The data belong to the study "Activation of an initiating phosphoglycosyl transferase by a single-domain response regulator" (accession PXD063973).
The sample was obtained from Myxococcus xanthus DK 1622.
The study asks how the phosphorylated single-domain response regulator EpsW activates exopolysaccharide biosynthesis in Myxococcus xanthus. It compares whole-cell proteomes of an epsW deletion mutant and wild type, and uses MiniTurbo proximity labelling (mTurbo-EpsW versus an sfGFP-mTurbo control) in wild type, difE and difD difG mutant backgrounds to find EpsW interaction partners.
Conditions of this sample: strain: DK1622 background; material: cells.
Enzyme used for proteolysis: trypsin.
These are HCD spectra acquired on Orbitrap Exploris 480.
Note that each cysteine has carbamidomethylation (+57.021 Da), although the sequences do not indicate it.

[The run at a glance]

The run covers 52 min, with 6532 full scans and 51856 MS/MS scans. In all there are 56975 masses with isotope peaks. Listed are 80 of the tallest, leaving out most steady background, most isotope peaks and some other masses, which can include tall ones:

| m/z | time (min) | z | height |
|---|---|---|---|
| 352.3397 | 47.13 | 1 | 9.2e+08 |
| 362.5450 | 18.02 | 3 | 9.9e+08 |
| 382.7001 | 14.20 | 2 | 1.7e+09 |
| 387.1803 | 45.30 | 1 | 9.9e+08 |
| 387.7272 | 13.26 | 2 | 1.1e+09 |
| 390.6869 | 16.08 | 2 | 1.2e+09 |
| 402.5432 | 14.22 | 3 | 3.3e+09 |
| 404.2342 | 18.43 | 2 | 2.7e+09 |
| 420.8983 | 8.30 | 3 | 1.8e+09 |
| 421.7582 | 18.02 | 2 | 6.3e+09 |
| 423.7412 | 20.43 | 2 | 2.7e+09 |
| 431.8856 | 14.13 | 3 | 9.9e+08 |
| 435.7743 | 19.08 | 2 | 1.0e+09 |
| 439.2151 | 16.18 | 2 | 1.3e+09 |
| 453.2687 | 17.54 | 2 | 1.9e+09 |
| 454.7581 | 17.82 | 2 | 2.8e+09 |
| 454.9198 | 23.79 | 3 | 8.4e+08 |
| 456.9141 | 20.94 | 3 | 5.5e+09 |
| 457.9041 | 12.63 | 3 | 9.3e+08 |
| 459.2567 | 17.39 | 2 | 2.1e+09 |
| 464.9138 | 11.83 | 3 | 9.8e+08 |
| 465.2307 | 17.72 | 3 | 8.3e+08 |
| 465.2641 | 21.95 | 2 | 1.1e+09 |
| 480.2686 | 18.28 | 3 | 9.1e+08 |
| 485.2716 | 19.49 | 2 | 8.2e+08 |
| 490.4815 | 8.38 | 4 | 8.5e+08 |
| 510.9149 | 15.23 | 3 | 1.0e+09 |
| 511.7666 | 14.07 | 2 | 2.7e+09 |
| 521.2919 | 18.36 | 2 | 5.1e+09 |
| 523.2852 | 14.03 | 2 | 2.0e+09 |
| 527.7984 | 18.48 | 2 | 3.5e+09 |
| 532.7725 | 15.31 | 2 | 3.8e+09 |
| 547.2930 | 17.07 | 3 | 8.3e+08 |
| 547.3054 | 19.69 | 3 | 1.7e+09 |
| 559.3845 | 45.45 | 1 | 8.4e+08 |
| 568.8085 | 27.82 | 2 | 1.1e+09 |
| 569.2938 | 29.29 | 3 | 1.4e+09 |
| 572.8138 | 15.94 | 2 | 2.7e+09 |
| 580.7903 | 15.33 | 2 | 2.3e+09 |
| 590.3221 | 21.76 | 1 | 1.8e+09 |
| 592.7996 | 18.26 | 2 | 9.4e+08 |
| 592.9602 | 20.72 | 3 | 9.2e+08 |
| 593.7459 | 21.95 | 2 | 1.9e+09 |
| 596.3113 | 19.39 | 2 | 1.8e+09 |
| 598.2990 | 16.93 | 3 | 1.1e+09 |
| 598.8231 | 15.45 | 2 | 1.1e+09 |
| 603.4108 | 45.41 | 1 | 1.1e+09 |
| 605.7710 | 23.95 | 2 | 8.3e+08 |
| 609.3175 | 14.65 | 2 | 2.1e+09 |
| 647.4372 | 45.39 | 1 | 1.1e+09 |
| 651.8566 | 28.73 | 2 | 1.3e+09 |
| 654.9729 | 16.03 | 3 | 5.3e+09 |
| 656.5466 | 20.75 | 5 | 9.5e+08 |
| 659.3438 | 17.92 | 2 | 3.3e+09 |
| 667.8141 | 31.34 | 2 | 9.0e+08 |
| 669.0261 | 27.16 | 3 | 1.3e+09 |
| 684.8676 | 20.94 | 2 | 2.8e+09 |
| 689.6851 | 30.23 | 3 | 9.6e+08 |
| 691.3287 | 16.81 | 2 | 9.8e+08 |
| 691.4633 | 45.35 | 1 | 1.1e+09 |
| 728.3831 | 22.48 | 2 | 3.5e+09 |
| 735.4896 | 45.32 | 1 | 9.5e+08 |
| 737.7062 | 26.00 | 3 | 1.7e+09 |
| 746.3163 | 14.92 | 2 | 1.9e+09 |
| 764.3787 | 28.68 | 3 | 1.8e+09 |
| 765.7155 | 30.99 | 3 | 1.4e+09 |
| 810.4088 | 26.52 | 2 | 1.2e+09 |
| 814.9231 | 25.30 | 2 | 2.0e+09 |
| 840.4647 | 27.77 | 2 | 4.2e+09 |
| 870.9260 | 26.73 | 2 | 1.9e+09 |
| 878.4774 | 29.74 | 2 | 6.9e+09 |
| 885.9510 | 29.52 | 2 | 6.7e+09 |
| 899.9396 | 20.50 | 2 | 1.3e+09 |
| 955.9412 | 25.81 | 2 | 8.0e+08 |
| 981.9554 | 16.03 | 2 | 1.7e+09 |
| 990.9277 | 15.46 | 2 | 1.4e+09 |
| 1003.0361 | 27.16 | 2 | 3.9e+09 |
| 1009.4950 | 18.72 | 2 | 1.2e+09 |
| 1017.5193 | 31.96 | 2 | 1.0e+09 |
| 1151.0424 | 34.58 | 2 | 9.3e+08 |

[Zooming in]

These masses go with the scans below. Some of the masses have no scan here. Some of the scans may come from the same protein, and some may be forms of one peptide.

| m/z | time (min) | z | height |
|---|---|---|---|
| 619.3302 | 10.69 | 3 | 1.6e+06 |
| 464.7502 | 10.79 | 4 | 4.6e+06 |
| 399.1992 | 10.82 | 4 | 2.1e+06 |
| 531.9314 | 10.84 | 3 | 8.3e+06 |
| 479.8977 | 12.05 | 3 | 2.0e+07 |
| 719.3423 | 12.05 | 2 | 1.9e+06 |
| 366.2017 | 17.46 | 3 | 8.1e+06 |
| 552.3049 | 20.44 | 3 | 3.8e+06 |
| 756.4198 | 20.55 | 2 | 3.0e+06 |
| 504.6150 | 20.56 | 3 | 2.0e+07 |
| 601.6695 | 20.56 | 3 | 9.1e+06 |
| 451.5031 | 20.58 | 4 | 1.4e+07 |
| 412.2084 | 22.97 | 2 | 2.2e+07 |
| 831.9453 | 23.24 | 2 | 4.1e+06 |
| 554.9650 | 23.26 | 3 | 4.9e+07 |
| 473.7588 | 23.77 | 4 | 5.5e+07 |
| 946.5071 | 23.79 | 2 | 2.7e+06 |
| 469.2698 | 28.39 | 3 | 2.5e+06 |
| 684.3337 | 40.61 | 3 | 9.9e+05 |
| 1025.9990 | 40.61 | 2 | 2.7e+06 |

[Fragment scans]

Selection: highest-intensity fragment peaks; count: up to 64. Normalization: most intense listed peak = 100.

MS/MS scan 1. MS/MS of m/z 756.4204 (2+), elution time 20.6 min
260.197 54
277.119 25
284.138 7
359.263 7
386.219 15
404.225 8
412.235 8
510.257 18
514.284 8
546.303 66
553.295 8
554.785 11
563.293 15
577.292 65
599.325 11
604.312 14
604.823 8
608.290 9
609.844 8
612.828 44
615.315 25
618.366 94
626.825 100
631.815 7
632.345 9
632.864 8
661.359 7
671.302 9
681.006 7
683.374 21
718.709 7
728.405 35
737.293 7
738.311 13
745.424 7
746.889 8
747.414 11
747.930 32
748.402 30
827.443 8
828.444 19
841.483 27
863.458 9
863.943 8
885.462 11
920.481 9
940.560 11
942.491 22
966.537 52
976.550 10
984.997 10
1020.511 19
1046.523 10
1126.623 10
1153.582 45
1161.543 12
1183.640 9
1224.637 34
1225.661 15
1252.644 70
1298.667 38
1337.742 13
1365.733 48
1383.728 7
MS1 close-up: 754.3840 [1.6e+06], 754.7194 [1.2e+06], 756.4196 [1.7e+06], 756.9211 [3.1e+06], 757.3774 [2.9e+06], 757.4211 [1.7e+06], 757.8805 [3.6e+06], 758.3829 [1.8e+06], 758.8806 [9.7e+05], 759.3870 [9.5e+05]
Top candidate: FEIRPGQGGPNVLK
Confidence in the match: 0.99
Explained peaks:
260.197 y2 +LK
359.263 y3 +V
966.537 y10
618.366 y12++ +IR
277.119 b2 +FE
546.303 b4 +IR
828.444 b7 +PGQ
885.462 b8 +G
942.491 b9 +G
1153.582 b11 +PN
577.292 b11++
1252.644 b12 +V
626.825 b12++
1365.733 b13 +L
683.374 b13++
609.844 y12-NH3++
1337.742 a13
747.414 p-H2O++

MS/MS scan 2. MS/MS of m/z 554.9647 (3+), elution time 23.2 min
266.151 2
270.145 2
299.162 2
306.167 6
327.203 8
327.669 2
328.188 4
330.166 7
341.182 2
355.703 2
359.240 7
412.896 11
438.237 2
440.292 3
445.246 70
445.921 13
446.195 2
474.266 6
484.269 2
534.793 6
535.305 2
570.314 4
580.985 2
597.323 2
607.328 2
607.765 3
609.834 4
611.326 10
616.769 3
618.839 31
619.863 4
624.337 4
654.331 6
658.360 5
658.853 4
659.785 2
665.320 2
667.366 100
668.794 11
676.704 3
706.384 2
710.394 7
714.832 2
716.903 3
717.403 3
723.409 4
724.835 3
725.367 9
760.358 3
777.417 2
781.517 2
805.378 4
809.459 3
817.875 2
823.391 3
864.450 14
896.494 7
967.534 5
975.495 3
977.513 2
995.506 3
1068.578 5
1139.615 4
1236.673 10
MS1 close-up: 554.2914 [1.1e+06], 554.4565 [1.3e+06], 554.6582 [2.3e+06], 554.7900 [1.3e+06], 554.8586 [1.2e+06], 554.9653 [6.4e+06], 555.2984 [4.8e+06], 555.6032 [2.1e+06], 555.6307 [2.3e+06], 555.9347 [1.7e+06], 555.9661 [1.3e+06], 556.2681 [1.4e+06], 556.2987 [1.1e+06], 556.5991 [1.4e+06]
Top candidate: TEVPPATASVVHDLAR
Confidence in the match: 0.99
Explained peaks:
359.240 y3 +LAR
474.266 y4 +D
611.326 y5 +H
306.167 y5++
710.394 y6 +V
355.703 y6++
809.459 y7 +V
896.494 y8 +S
967.534 y9 +A
484.269 y9++
1068.578 y10 +T
534.793 y10++
1139.615 y11 +A
570.314 y11++
1236.673 y12 +P
618.839 y12++
667.366 y13++ +P
445.246 y13+++
716.903 y14++ +V
330.166 b3 +TEV
609.834 y12-H2O++
658.360 y13-H2O++
658.853 y13-NH3++
266.151 internal PPA
270.145 internal PAT
341.182 internal PATA
438.237 internal PPATA
717.403 y14++ isotope

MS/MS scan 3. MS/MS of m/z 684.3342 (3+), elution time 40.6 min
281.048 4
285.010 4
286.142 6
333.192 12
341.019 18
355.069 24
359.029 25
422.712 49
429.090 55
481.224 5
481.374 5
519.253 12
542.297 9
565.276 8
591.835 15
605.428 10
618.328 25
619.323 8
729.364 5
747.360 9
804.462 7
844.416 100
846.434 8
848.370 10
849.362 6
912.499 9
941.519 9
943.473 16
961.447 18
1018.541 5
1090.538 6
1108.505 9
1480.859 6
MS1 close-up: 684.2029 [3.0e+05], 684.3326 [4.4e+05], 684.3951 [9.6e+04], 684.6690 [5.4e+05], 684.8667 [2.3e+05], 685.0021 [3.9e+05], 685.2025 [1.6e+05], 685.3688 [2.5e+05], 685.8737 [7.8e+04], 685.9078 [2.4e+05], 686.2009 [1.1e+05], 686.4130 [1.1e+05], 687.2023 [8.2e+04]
Top candidate: MGSSGIWELFVPEVGEGTR
Confidence in the match: 0.90
Explained peaks:
333.192 y3 +GTR
519.253 y5 +GE
618.328 y6 +V
747.360 y7 +E
844.416 y8 +P
422.712 y8++
943.473 y9 +V
1090.538 y10 +F
848.370 b8
961.447 b9 +L
1108.505 b10 +F
729.364 y7-H2O
542.297 internal IWEL
Probable second peptide in the scan: ADVAAHITGTVWK [z=2] - b3 286.142, b6 565.276, y7 804.462, y8 941.519

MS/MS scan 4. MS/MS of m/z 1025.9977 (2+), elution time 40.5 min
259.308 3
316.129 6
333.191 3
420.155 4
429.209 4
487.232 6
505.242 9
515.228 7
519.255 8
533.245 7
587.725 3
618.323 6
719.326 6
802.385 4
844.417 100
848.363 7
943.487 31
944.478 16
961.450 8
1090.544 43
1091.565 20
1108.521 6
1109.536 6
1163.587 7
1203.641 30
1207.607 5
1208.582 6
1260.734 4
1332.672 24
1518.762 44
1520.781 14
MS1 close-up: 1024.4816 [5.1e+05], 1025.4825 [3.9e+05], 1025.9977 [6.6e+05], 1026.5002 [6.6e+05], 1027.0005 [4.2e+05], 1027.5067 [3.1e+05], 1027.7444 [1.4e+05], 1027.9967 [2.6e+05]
Same neutral mass as scan 3, at another charge and at about the same time. Recurring here: that scan's b9, b10, y3, y5, y6, y8, y9 and y10.
Top candidate: MGSSGIWELFVPEVGEGTR
Confidence in the match: 0.99
Explained peaks:
333.191 y3 +GTR
519.255 y5 +GE
618.323 y6 +V
844.417 y8 +PE
943.487 y9 +V
1090.544 y10 +F
1203.641 y11 +L
1332.672 y12 +E
1518.762 y13 +W
420.155 b5
533.245 b6 +I
719.326 b7 +W
848.363 b8 +E
961.450 b9 +L
1108.521 b10 +F
515.228 b6-H2O
505.242 a6
316.129 internal WE

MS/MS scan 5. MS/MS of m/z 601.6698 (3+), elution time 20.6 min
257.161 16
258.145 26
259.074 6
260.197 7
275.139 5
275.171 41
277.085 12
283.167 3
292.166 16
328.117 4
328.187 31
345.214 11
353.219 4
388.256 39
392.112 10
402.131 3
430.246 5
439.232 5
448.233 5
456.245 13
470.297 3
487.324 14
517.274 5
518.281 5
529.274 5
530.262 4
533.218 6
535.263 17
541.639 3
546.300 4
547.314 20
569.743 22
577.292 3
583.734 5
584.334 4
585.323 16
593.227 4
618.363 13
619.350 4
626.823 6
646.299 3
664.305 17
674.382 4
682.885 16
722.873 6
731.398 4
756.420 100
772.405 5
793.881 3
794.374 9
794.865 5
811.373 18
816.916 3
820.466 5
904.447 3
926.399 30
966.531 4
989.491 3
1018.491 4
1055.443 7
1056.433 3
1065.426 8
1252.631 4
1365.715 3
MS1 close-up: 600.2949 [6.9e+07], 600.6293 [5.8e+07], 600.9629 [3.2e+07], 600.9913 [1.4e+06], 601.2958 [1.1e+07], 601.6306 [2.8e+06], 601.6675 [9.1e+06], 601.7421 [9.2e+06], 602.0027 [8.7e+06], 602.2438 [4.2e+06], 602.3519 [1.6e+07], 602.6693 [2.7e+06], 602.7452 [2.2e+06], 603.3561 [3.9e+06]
Against scan 1, this peptide measures about 291.16 Da heavier. The peaks in common include that scan's y2, y10 and y12++. Moved by the same mass, divided by the ion's charge: that scan's b11++ to 722.873 (b13++ here), b12++ to 772.405 (b14++ here).
Top candidate: YKFEIRPGQGGPNVLK
Confidence in the match: 0.90
Explained peaks:
260.197 y2 +LK
966.531 y10
618.363 y12++ +IR
682.885 y13++ +E
756.420 y14++ +F
820.466 y15++ +K
547.314 y15+++
292.166 b2 +YK
439.232 b3 +F
722.873 b13++
772.405 b14++ +V
275.139 b2-NH3
546.300 internal FEIR
Probable second peptide in the scan: M(+15.99)EDFESSWR [z=2] - b2 277.085, b3 392.112, y3 448.233, y4 535.263, y5 664.305, y6 811.373, y7 926.399, y8 1055.443

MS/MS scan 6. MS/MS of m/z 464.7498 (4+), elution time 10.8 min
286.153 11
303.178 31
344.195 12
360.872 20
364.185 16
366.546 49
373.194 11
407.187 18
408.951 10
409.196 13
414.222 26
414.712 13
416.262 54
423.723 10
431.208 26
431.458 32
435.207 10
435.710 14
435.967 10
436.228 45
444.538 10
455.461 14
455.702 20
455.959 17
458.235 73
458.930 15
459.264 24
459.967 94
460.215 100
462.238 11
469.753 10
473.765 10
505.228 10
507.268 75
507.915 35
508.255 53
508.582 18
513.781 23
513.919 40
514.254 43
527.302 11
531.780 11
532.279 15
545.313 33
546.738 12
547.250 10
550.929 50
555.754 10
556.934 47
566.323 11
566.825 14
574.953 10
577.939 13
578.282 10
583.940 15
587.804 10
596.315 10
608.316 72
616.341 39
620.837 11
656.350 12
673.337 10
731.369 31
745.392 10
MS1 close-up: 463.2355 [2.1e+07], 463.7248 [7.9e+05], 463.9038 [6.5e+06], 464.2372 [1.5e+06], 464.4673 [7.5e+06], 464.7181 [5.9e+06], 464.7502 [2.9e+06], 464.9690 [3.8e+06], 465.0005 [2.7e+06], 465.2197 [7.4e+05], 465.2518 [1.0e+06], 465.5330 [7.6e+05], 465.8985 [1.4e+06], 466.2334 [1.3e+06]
Top candidate: MRKPADKAQVDAELQR
Confidence in the match: 0.90
Explained peaks:
303.178 y2 +QR
416.262 y3 +L
545.313 y4 +E
616.341 y5 +A
731.369 y6 +D
513.781 b9++
620.837 b11++ +VD
414.222 b11+++
656.350 b12++ +A
286.153 y2-NH3
527.302 y4-H2O
566.323 b5-H2O

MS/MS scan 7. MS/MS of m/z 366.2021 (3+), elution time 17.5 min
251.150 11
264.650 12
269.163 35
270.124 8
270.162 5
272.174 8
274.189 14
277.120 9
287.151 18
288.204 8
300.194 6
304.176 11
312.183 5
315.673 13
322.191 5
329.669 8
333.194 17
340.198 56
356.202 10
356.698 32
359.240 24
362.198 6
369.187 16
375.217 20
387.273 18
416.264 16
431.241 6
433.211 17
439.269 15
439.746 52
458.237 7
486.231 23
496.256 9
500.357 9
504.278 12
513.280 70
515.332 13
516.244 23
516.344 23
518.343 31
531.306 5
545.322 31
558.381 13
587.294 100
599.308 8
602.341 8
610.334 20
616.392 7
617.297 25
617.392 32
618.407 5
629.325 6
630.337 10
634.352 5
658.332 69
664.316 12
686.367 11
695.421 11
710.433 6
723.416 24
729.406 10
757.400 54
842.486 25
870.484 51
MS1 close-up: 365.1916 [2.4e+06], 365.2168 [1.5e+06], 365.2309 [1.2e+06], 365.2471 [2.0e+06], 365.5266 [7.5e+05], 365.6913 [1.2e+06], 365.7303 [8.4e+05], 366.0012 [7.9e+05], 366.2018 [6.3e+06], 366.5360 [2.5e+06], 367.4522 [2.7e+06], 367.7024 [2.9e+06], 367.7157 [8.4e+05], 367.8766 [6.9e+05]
Top candidate: AFRPDAVAIH
Confidence in the match: 0.99
Explained peaks:
269.163 y2 +IH
340.198 y3 +A
439.269 y4 +V
439.746 y8++
513.280 y9++ +F
375.217 b3 +AFR
587.294 b5 +PD
658.332 b6 +A
329.669 b6++
757.400 b7 +V
251.150 y2-H2O
504.278 y9-H2O++
630.337 a6
729.406 a7
369.187 internal RPD

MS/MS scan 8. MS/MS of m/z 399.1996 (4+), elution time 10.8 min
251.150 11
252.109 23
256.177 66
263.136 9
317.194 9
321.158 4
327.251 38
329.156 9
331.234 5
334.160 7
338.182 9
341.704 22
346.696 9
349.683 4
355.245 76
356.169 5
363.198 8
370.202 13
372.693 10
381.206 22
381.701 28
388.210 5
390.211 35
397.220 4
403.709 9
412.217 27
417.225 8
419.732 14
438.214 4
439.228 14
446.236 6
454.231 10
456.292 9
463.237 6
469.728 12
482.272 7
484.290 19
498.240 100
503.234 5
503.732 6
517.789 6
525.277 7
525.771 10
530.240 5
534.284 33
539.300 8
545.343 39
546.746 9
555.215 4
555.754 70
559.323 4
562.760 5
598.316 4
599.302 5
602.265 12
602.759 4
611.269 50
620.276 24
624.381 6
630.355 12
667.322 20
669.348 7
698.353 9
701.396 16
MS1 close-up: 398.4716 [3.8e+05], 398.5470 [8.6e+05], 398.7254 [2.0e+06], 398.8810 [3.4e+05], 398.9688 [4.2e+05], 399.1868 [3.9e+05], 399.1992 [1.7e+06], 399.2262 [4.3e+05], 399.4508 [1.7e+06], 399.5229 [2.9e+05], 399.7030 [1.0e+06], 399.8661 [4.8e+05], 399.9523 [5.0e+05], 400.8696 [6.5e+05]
Top candidate: RVVEDGDRPMTYR
Confidence in the match: 0.99
Explained peaks:
338.182 y2 +YR
439.228 y3 +T
667.322 y5 +PM
412.217 y6++ +R
469.728 y7++ +D
498.240 y8++ +G
555.754 y9++ +D
620.276 y10++ +E
256.177 b2 +RV
355.245 b3 +V
484.290 b4 +E
321.158 y2-NH3
546.746 y9-H2O++
611.269 y10-H2O++
327.251 a3
456.292 a4
329.156 internal GDR

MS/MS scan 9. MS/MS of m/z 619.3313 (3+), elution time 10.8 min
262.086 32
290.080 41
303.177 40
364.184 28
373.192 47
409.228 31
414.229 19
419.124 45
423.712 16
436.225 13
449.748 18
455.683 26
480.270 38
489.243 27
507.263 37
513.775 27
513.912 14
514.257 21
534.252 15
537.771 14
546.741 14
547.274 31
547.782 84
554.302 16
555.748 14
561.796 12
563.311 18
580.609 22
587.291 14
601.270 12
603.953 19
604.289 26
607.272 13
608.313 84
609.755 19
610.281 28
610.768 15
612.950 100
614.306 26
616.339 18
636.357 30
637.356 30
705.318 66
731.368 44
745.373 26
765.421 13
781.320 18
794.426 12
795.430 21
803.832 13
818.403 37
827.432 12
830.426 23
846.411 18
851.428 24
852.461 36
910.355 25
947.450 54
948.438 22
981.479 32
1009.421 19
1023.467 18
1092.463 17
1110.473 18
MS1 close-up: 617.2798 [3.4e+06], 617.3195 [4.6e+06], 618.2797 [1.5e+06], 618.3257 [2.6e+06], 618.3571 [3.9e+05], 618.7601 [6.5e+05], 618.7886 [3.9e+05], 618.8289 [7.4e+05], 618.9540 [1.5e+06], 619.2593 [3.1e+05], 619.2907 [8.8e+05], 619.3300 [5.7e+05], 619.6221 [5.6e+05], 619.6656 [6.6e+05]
The same neutral mass as scan 6, in a different charge state and at about the same time. Recurring here: scan 6's b9++, y2, y5 and y6.
Top candidate: MRKPADKAQVDAELQR
Confidence in the match: 0.90
Explained peaks:
303.177 y2 +QR
616.339 y5 +AEL
731.368 y6 +D
830.426 y7 +V
414.229 b7++
449.748 b8++ +A
513.775 b9++ +Q
563.311 b10++ +V
554.302 b10-H2O++
Probable second peptide in the scan: DAEHRGDEVTHTAFNR [z=3] - y3 436.225, y4 507.263, y5 608.313, y6 745.373, b7 781.320, b8 910.355, b10 1110.473

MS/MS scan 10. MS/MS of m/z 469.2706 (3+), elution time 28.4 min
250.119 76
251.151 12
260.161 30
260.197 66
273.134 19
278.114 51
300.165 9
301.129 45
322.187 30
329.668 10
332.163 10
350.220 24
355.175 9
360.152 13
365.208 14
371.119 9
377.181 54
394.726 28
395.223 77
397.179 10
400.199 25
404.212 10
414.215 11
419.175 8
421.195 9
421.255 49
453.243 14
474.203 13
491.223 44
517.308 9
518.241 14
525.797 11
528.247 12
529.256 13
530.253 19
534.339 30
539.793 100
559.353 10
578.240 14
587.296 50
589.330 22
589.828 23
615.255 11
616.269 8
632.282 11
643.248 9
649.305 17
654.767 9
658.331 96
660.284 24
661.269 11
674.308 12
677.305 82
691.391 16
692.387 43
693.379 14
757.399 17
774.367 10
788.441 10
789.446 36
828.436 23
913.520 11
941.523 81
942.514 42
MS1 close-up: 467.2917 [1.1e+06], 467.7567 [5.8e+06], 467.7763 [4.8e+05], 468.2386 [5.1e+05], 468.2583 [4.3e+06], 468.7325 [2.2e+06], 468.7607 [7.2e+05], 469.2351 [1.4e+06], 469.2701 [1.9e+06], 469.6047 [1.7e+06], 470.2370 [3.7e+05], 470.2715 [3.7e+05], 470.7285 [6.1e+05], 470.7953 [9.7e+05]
Compared with scan 7, the neutral mass is about 309.21 Da heavier. Recurring here: scan 7's b5, b6, b6++ and b7.
Top candidate: AFRPDAVAIHVLP
Confidence in the match: 0.99
Explained peaks:
587.296 b5
658.331 b6 +A
329.668 b6++
757.399 b7 +V
828.436 b8 +A
941.523 b9 +I
539.793 b10++ +H
589.330 b11++ +V
913.520 a9
322.187 internal AIH
350.220 internal IHV
421.255 internal VAIH
589.828 b11++ isotope

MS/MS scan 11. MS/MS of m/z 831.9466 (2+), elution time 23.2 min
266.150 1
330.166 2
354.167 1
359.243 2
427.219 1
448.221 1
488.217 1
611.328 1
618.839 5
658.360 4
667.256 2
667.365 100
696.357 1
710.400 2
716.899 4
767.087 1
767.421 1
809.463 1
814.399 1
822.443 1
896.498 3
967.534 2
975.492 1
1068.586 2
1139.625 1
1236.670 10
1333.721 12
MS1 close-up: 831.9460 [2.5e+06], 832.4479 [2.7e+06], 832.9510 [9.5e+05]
The same neutral mass as scan 2, at another charge and at about the same time. The peaks in common include that scan's y8, y9, y10, y11, y12, y12++, y13++ and y14++.
Top candidate: TEVPPATASVVHDLAR
Confidence in the match: 0.99
Explained peaks:
359.243 y3 +LAR
611.328 y5 +HD
710.400 y6 +V
809.463 y7 +V
896.498 y8 +S
967.534 y9 +A
1068.586 y10 +T
1139.625 y11 +A
1236.670 y12 +P
618.839 y12++
1333.721 y13 +P
667.365 y13++
716.899 y14++ +V
330.166 b3 +TEV
427.219 b4 +P
696.357 b7 +PAT
658.360 y13-H2O++
266.150 internal PPA

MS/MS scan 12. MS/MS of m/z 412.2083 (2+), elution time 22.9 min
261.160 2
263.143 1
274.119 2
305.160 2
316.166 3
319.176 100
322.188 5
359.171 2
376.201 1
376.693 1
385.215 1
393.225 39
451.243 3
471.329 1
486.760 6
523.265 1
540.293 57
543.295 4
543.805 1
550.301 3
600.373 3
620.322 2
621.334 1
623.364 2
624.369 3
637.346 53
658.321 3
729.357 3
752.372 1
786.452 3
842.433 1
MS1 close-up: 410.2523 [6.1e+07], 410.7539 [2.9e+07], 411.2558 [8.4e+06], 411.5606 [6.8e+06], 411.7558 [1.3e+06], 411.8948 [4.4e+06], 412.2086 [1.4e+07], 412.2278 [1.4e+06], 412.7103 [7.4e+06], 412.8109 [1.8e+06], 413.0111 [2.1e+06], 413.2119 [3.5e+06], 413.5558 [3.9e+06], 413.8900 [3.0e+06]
Top candidate: ADPFAFR
Confidence in the match: 0.99
Explained peaks:
322.188 y2 +FR
393.225 y3 +A
540.293 y4 +F
637.346 y5 +P
319.176 y5++
752.372 y6 +D
376.693 y6++
305.160 y2-NH3
376.201 y3-NH3
523.265 y4-NH3
620.322 y5-NH3
316.166 internal PFA

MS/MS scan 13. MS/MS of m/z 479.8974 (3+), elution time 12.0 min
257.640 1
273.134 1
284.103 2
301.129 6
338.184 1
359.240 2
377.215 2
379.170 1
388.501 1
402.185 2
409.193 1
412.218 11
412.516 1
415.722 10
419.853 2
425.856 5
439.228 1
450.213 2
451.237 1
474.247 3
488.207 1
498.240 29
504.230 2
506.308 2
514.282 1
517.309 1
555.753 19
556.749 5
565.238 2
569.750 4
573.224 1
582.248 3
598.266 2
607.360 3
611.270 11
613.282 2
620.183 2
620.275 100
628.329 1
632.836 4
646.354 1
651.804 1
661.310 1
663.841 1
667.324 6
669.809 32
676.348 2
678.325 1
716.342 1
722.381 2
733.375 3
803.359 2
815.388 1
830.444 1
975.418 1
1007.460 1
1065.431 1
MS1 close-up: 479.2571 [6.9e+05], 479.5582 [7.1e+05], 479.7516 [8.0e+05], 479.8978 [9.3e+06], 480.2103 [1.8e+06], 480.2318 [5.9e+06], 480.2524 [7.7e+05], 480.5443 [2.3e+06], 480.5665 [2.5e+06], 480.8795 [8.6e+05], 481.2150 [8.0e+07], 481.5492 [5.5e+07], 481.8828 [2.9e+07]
Against scan 8, this peptide measures about 156.10 Da lighter. Shared peaks include that scan's y2, y3, y5, y6++, y8++, y9++ and y10++.
Top candidate: VVEDGDRPMTYR
Confidence in the match: 0.99
Explained peaks:
338.184 y2 +YR
439.228 y3 +T
667.324 y5 +PM
412.218 y6++ +R
498.240 y8++ +GD
555.753 y9++ +D
620.275 y10++ +E
669.809 y11++ +V
611.270 y10-H2O++

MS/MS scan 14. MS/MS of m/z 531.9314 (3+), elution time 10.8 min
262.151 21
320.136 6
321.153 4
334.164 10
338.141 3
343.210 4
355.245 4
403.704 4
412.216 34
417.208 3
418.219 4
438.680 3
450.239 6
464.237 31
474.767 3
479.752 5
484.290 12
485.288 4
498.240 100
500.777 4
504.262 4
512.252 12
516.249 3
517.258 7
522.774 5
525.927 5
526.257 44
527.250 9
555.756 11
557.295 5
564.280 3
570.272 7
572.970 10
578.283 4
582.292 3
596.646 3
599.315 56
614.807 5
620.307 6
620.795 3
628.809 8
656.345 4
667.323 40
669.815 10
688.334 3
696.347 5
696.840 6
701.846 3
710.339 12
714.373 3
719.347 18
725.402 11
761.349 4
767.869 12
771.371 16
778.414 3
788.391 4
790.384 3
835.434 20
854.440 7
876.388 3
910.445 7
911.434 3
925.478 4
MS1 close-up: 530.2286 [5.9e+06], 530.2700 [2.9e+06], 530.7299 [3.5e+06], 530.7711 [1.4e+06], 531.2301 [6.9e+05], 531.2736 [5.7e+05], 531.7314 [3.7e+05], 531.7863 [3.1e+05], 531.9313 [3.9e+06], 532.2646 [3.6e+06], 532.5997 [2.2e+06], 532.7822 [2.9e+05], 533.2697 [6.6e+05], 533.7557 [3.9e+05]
The same neutral mass as scan 8, at another charge and at about the same time. Recurring here: scan 8's b3, b4, y5, y6++, y8++ and y9++.
Top candidate: RVVEDGDRPMTYR
Confidence in the match: 0.99
Explained peaks:
570.272 y4
667.323 y5 +P
334.164 y5++
412.216 y6++ +R
498.240 y8++ +GD
555.756 y9++ +D
669.815 y11++ +VE
719.347 y12++ +V
355.245 b3 +RVV
484.290 b4 +E
599.315 b5 +D
656.345 b6 +G
771.371 b7 +D
464.237 b8++ +R
578.283 b10++ +PM
628.809 b11++ +T
710.339 b12++ +Y
321.153 y2-NH3
403.704 y6-NH3++
582.292 b5-NH3
910.445 b8-NH3
525.927 p-H2O+++
526.257 p-NH3+++

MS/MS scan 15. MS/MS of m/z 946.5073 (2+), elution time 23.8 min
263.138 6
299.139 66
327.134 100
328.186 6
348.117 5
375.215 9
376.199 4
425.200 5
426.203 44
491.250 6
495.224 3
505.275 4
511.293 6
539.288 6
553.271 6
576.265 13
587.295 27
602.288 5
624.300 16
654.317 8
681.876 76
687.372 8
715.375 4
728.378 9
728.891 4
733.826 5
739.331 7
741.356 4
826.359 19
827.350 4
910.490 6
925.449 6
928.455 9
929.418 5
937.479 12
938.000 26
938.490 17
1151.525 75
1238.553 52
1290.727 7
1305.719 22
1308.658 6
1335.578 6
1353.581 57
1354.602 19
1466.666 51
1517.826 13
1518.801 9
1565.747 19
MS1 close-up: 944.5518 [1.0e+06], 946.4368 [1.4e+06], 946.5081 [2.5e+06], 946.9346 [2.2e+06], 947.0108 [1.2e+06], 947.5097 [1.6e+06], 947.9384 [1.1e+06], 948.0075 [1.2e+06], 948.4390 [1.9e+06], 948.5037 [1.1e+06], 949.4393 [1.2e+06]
Top candidate: AFRPDAVAIHVLPESGGR
Confidence in the match: 0.90
Explained peaks:
376.199 y4
602.288 y6 +PE
715.375 y7 +L
1305.719 y13
1517.826 y15 +PD
375.215 b3 +AFR
587.295 b5 +PD
1290.727 b12
938.000 p-NH3++
Probable second peptide in the scan: YYVLDSPEVSDAQYDK [z=2] - b2 327.134, b3 426.203, b4 539.288, y5 624.300, b5 654.317, y6 739.331, y7 826.359, y10 1151.525, y11 1238.553, y12 1353.581, y13 1466.666

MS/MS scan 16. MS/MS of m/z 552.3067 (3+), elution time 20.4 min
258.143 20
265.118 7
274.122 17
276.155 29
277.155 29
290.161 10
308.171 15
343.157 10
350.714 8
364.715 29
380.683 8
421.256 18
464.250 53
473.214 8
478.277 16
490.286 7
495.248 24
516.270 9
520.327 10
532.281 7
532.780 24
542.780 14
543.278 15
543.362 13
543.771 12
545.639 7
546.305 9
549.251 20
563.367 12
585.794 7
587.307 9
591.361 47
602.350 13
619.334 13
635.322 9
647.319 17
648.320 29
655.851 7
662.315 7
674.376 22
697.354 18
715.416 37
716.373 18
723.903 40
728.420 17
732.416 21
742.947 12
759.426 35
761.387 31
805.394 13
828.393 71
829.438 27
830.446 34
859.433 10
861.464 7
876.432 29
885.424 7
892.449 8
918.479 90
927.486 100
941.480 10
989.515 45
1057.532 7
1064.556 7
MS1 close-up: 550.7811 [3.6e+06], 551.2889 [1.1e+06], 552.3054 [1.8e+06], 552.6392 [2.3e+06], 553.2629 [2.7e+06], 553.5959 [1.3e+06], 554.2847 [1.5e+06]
Top candidate: HAVLGIHPDGDGVVIR
Confidence in the match: 0.99
Explained peaks:
543.362 y5
715.416 y7 +GD
830.446 y8 +D
927.486 y9 +P
464.250 y9++
1064.556 y10 +H
532.780 y10++
674.376 y13++ +LGI
723.903 y14++ +V
759.426 y15++ +A
308.171 b3 +HAV
421.256 b4 +L
478.277 b5 +G
591.361 b6 +I
728.420 b7 +H
364.715 b7++
290.161 b3-H2O
563.367 a6
546.305 p-H2O+++

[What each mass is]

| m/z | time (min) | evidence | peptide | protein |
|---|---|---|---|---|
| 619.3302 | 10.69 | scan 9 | MRKPADKAQVDAELQR | glgB |
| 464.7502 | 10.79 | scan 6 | MRKPADKAQVDAELQR | glgB |
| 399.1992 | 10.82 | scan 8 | RVVEDGDRPMTYR | glgB |
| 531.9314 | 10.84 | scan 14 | RVVEDGDRPMTYR | glgB |
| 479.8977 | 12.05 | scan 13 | VVEDGDRPMTYR | glgB |
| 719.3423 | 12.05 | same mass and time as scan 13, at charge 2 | VVEDGDRPMTYR | glgB |
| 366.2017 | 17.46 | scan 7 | AFRPDAVAIH | glgB |
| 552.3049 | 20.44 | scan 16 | HAVLGIHPDGDGVVIR | glgB |
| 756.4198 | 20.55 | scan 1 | FEIRPGQGGPNVLK | glgB |
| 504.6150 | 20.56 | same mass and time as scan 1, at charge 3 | FEIRPGQGGPNVLK | glgB |
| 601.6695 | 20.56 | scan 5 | YKFEIRPGQGGPNVLK | glgB |
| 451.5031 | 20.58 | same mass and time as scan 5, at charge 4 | YKFEIRPGQGGPNVLK | glgB |
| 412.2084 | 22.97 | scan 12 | ADPFAFR | glgB |
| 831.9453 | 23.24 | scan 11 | TEVPPATASVVHDLAR | glgB |
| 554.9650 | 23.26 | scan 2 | TEVPPATASVVHDLAR | glgB |
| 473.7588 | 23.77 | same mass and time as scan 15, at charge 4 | AFRPDAVAIHVLPESGGR | glgB |
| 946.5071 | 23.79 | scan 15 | AFRPDAVAIHVLPESGGR | glgB |
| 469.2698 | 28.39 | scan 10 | AFRPDAVAIHVLP | glgB |
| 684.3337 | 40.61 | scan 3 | MGSSGIWELFVPEVGEGTR | glgB |
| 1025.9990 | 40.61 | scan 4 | MGSSGIWELFVPEVGEGTR | glgB |

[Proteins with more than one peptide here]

- Scans 1, 2, 3, 4, 5, 6, 7, 8, 9, 10, 11, 12, 13, 14, 15 and 16: 12 peptides of 1,4-alpha-glucan branching enzyme GlgB (glgB, Q1D654). These scans cover residues 1-16, 26-59, 171-228 and 263-275 of its 734 residues.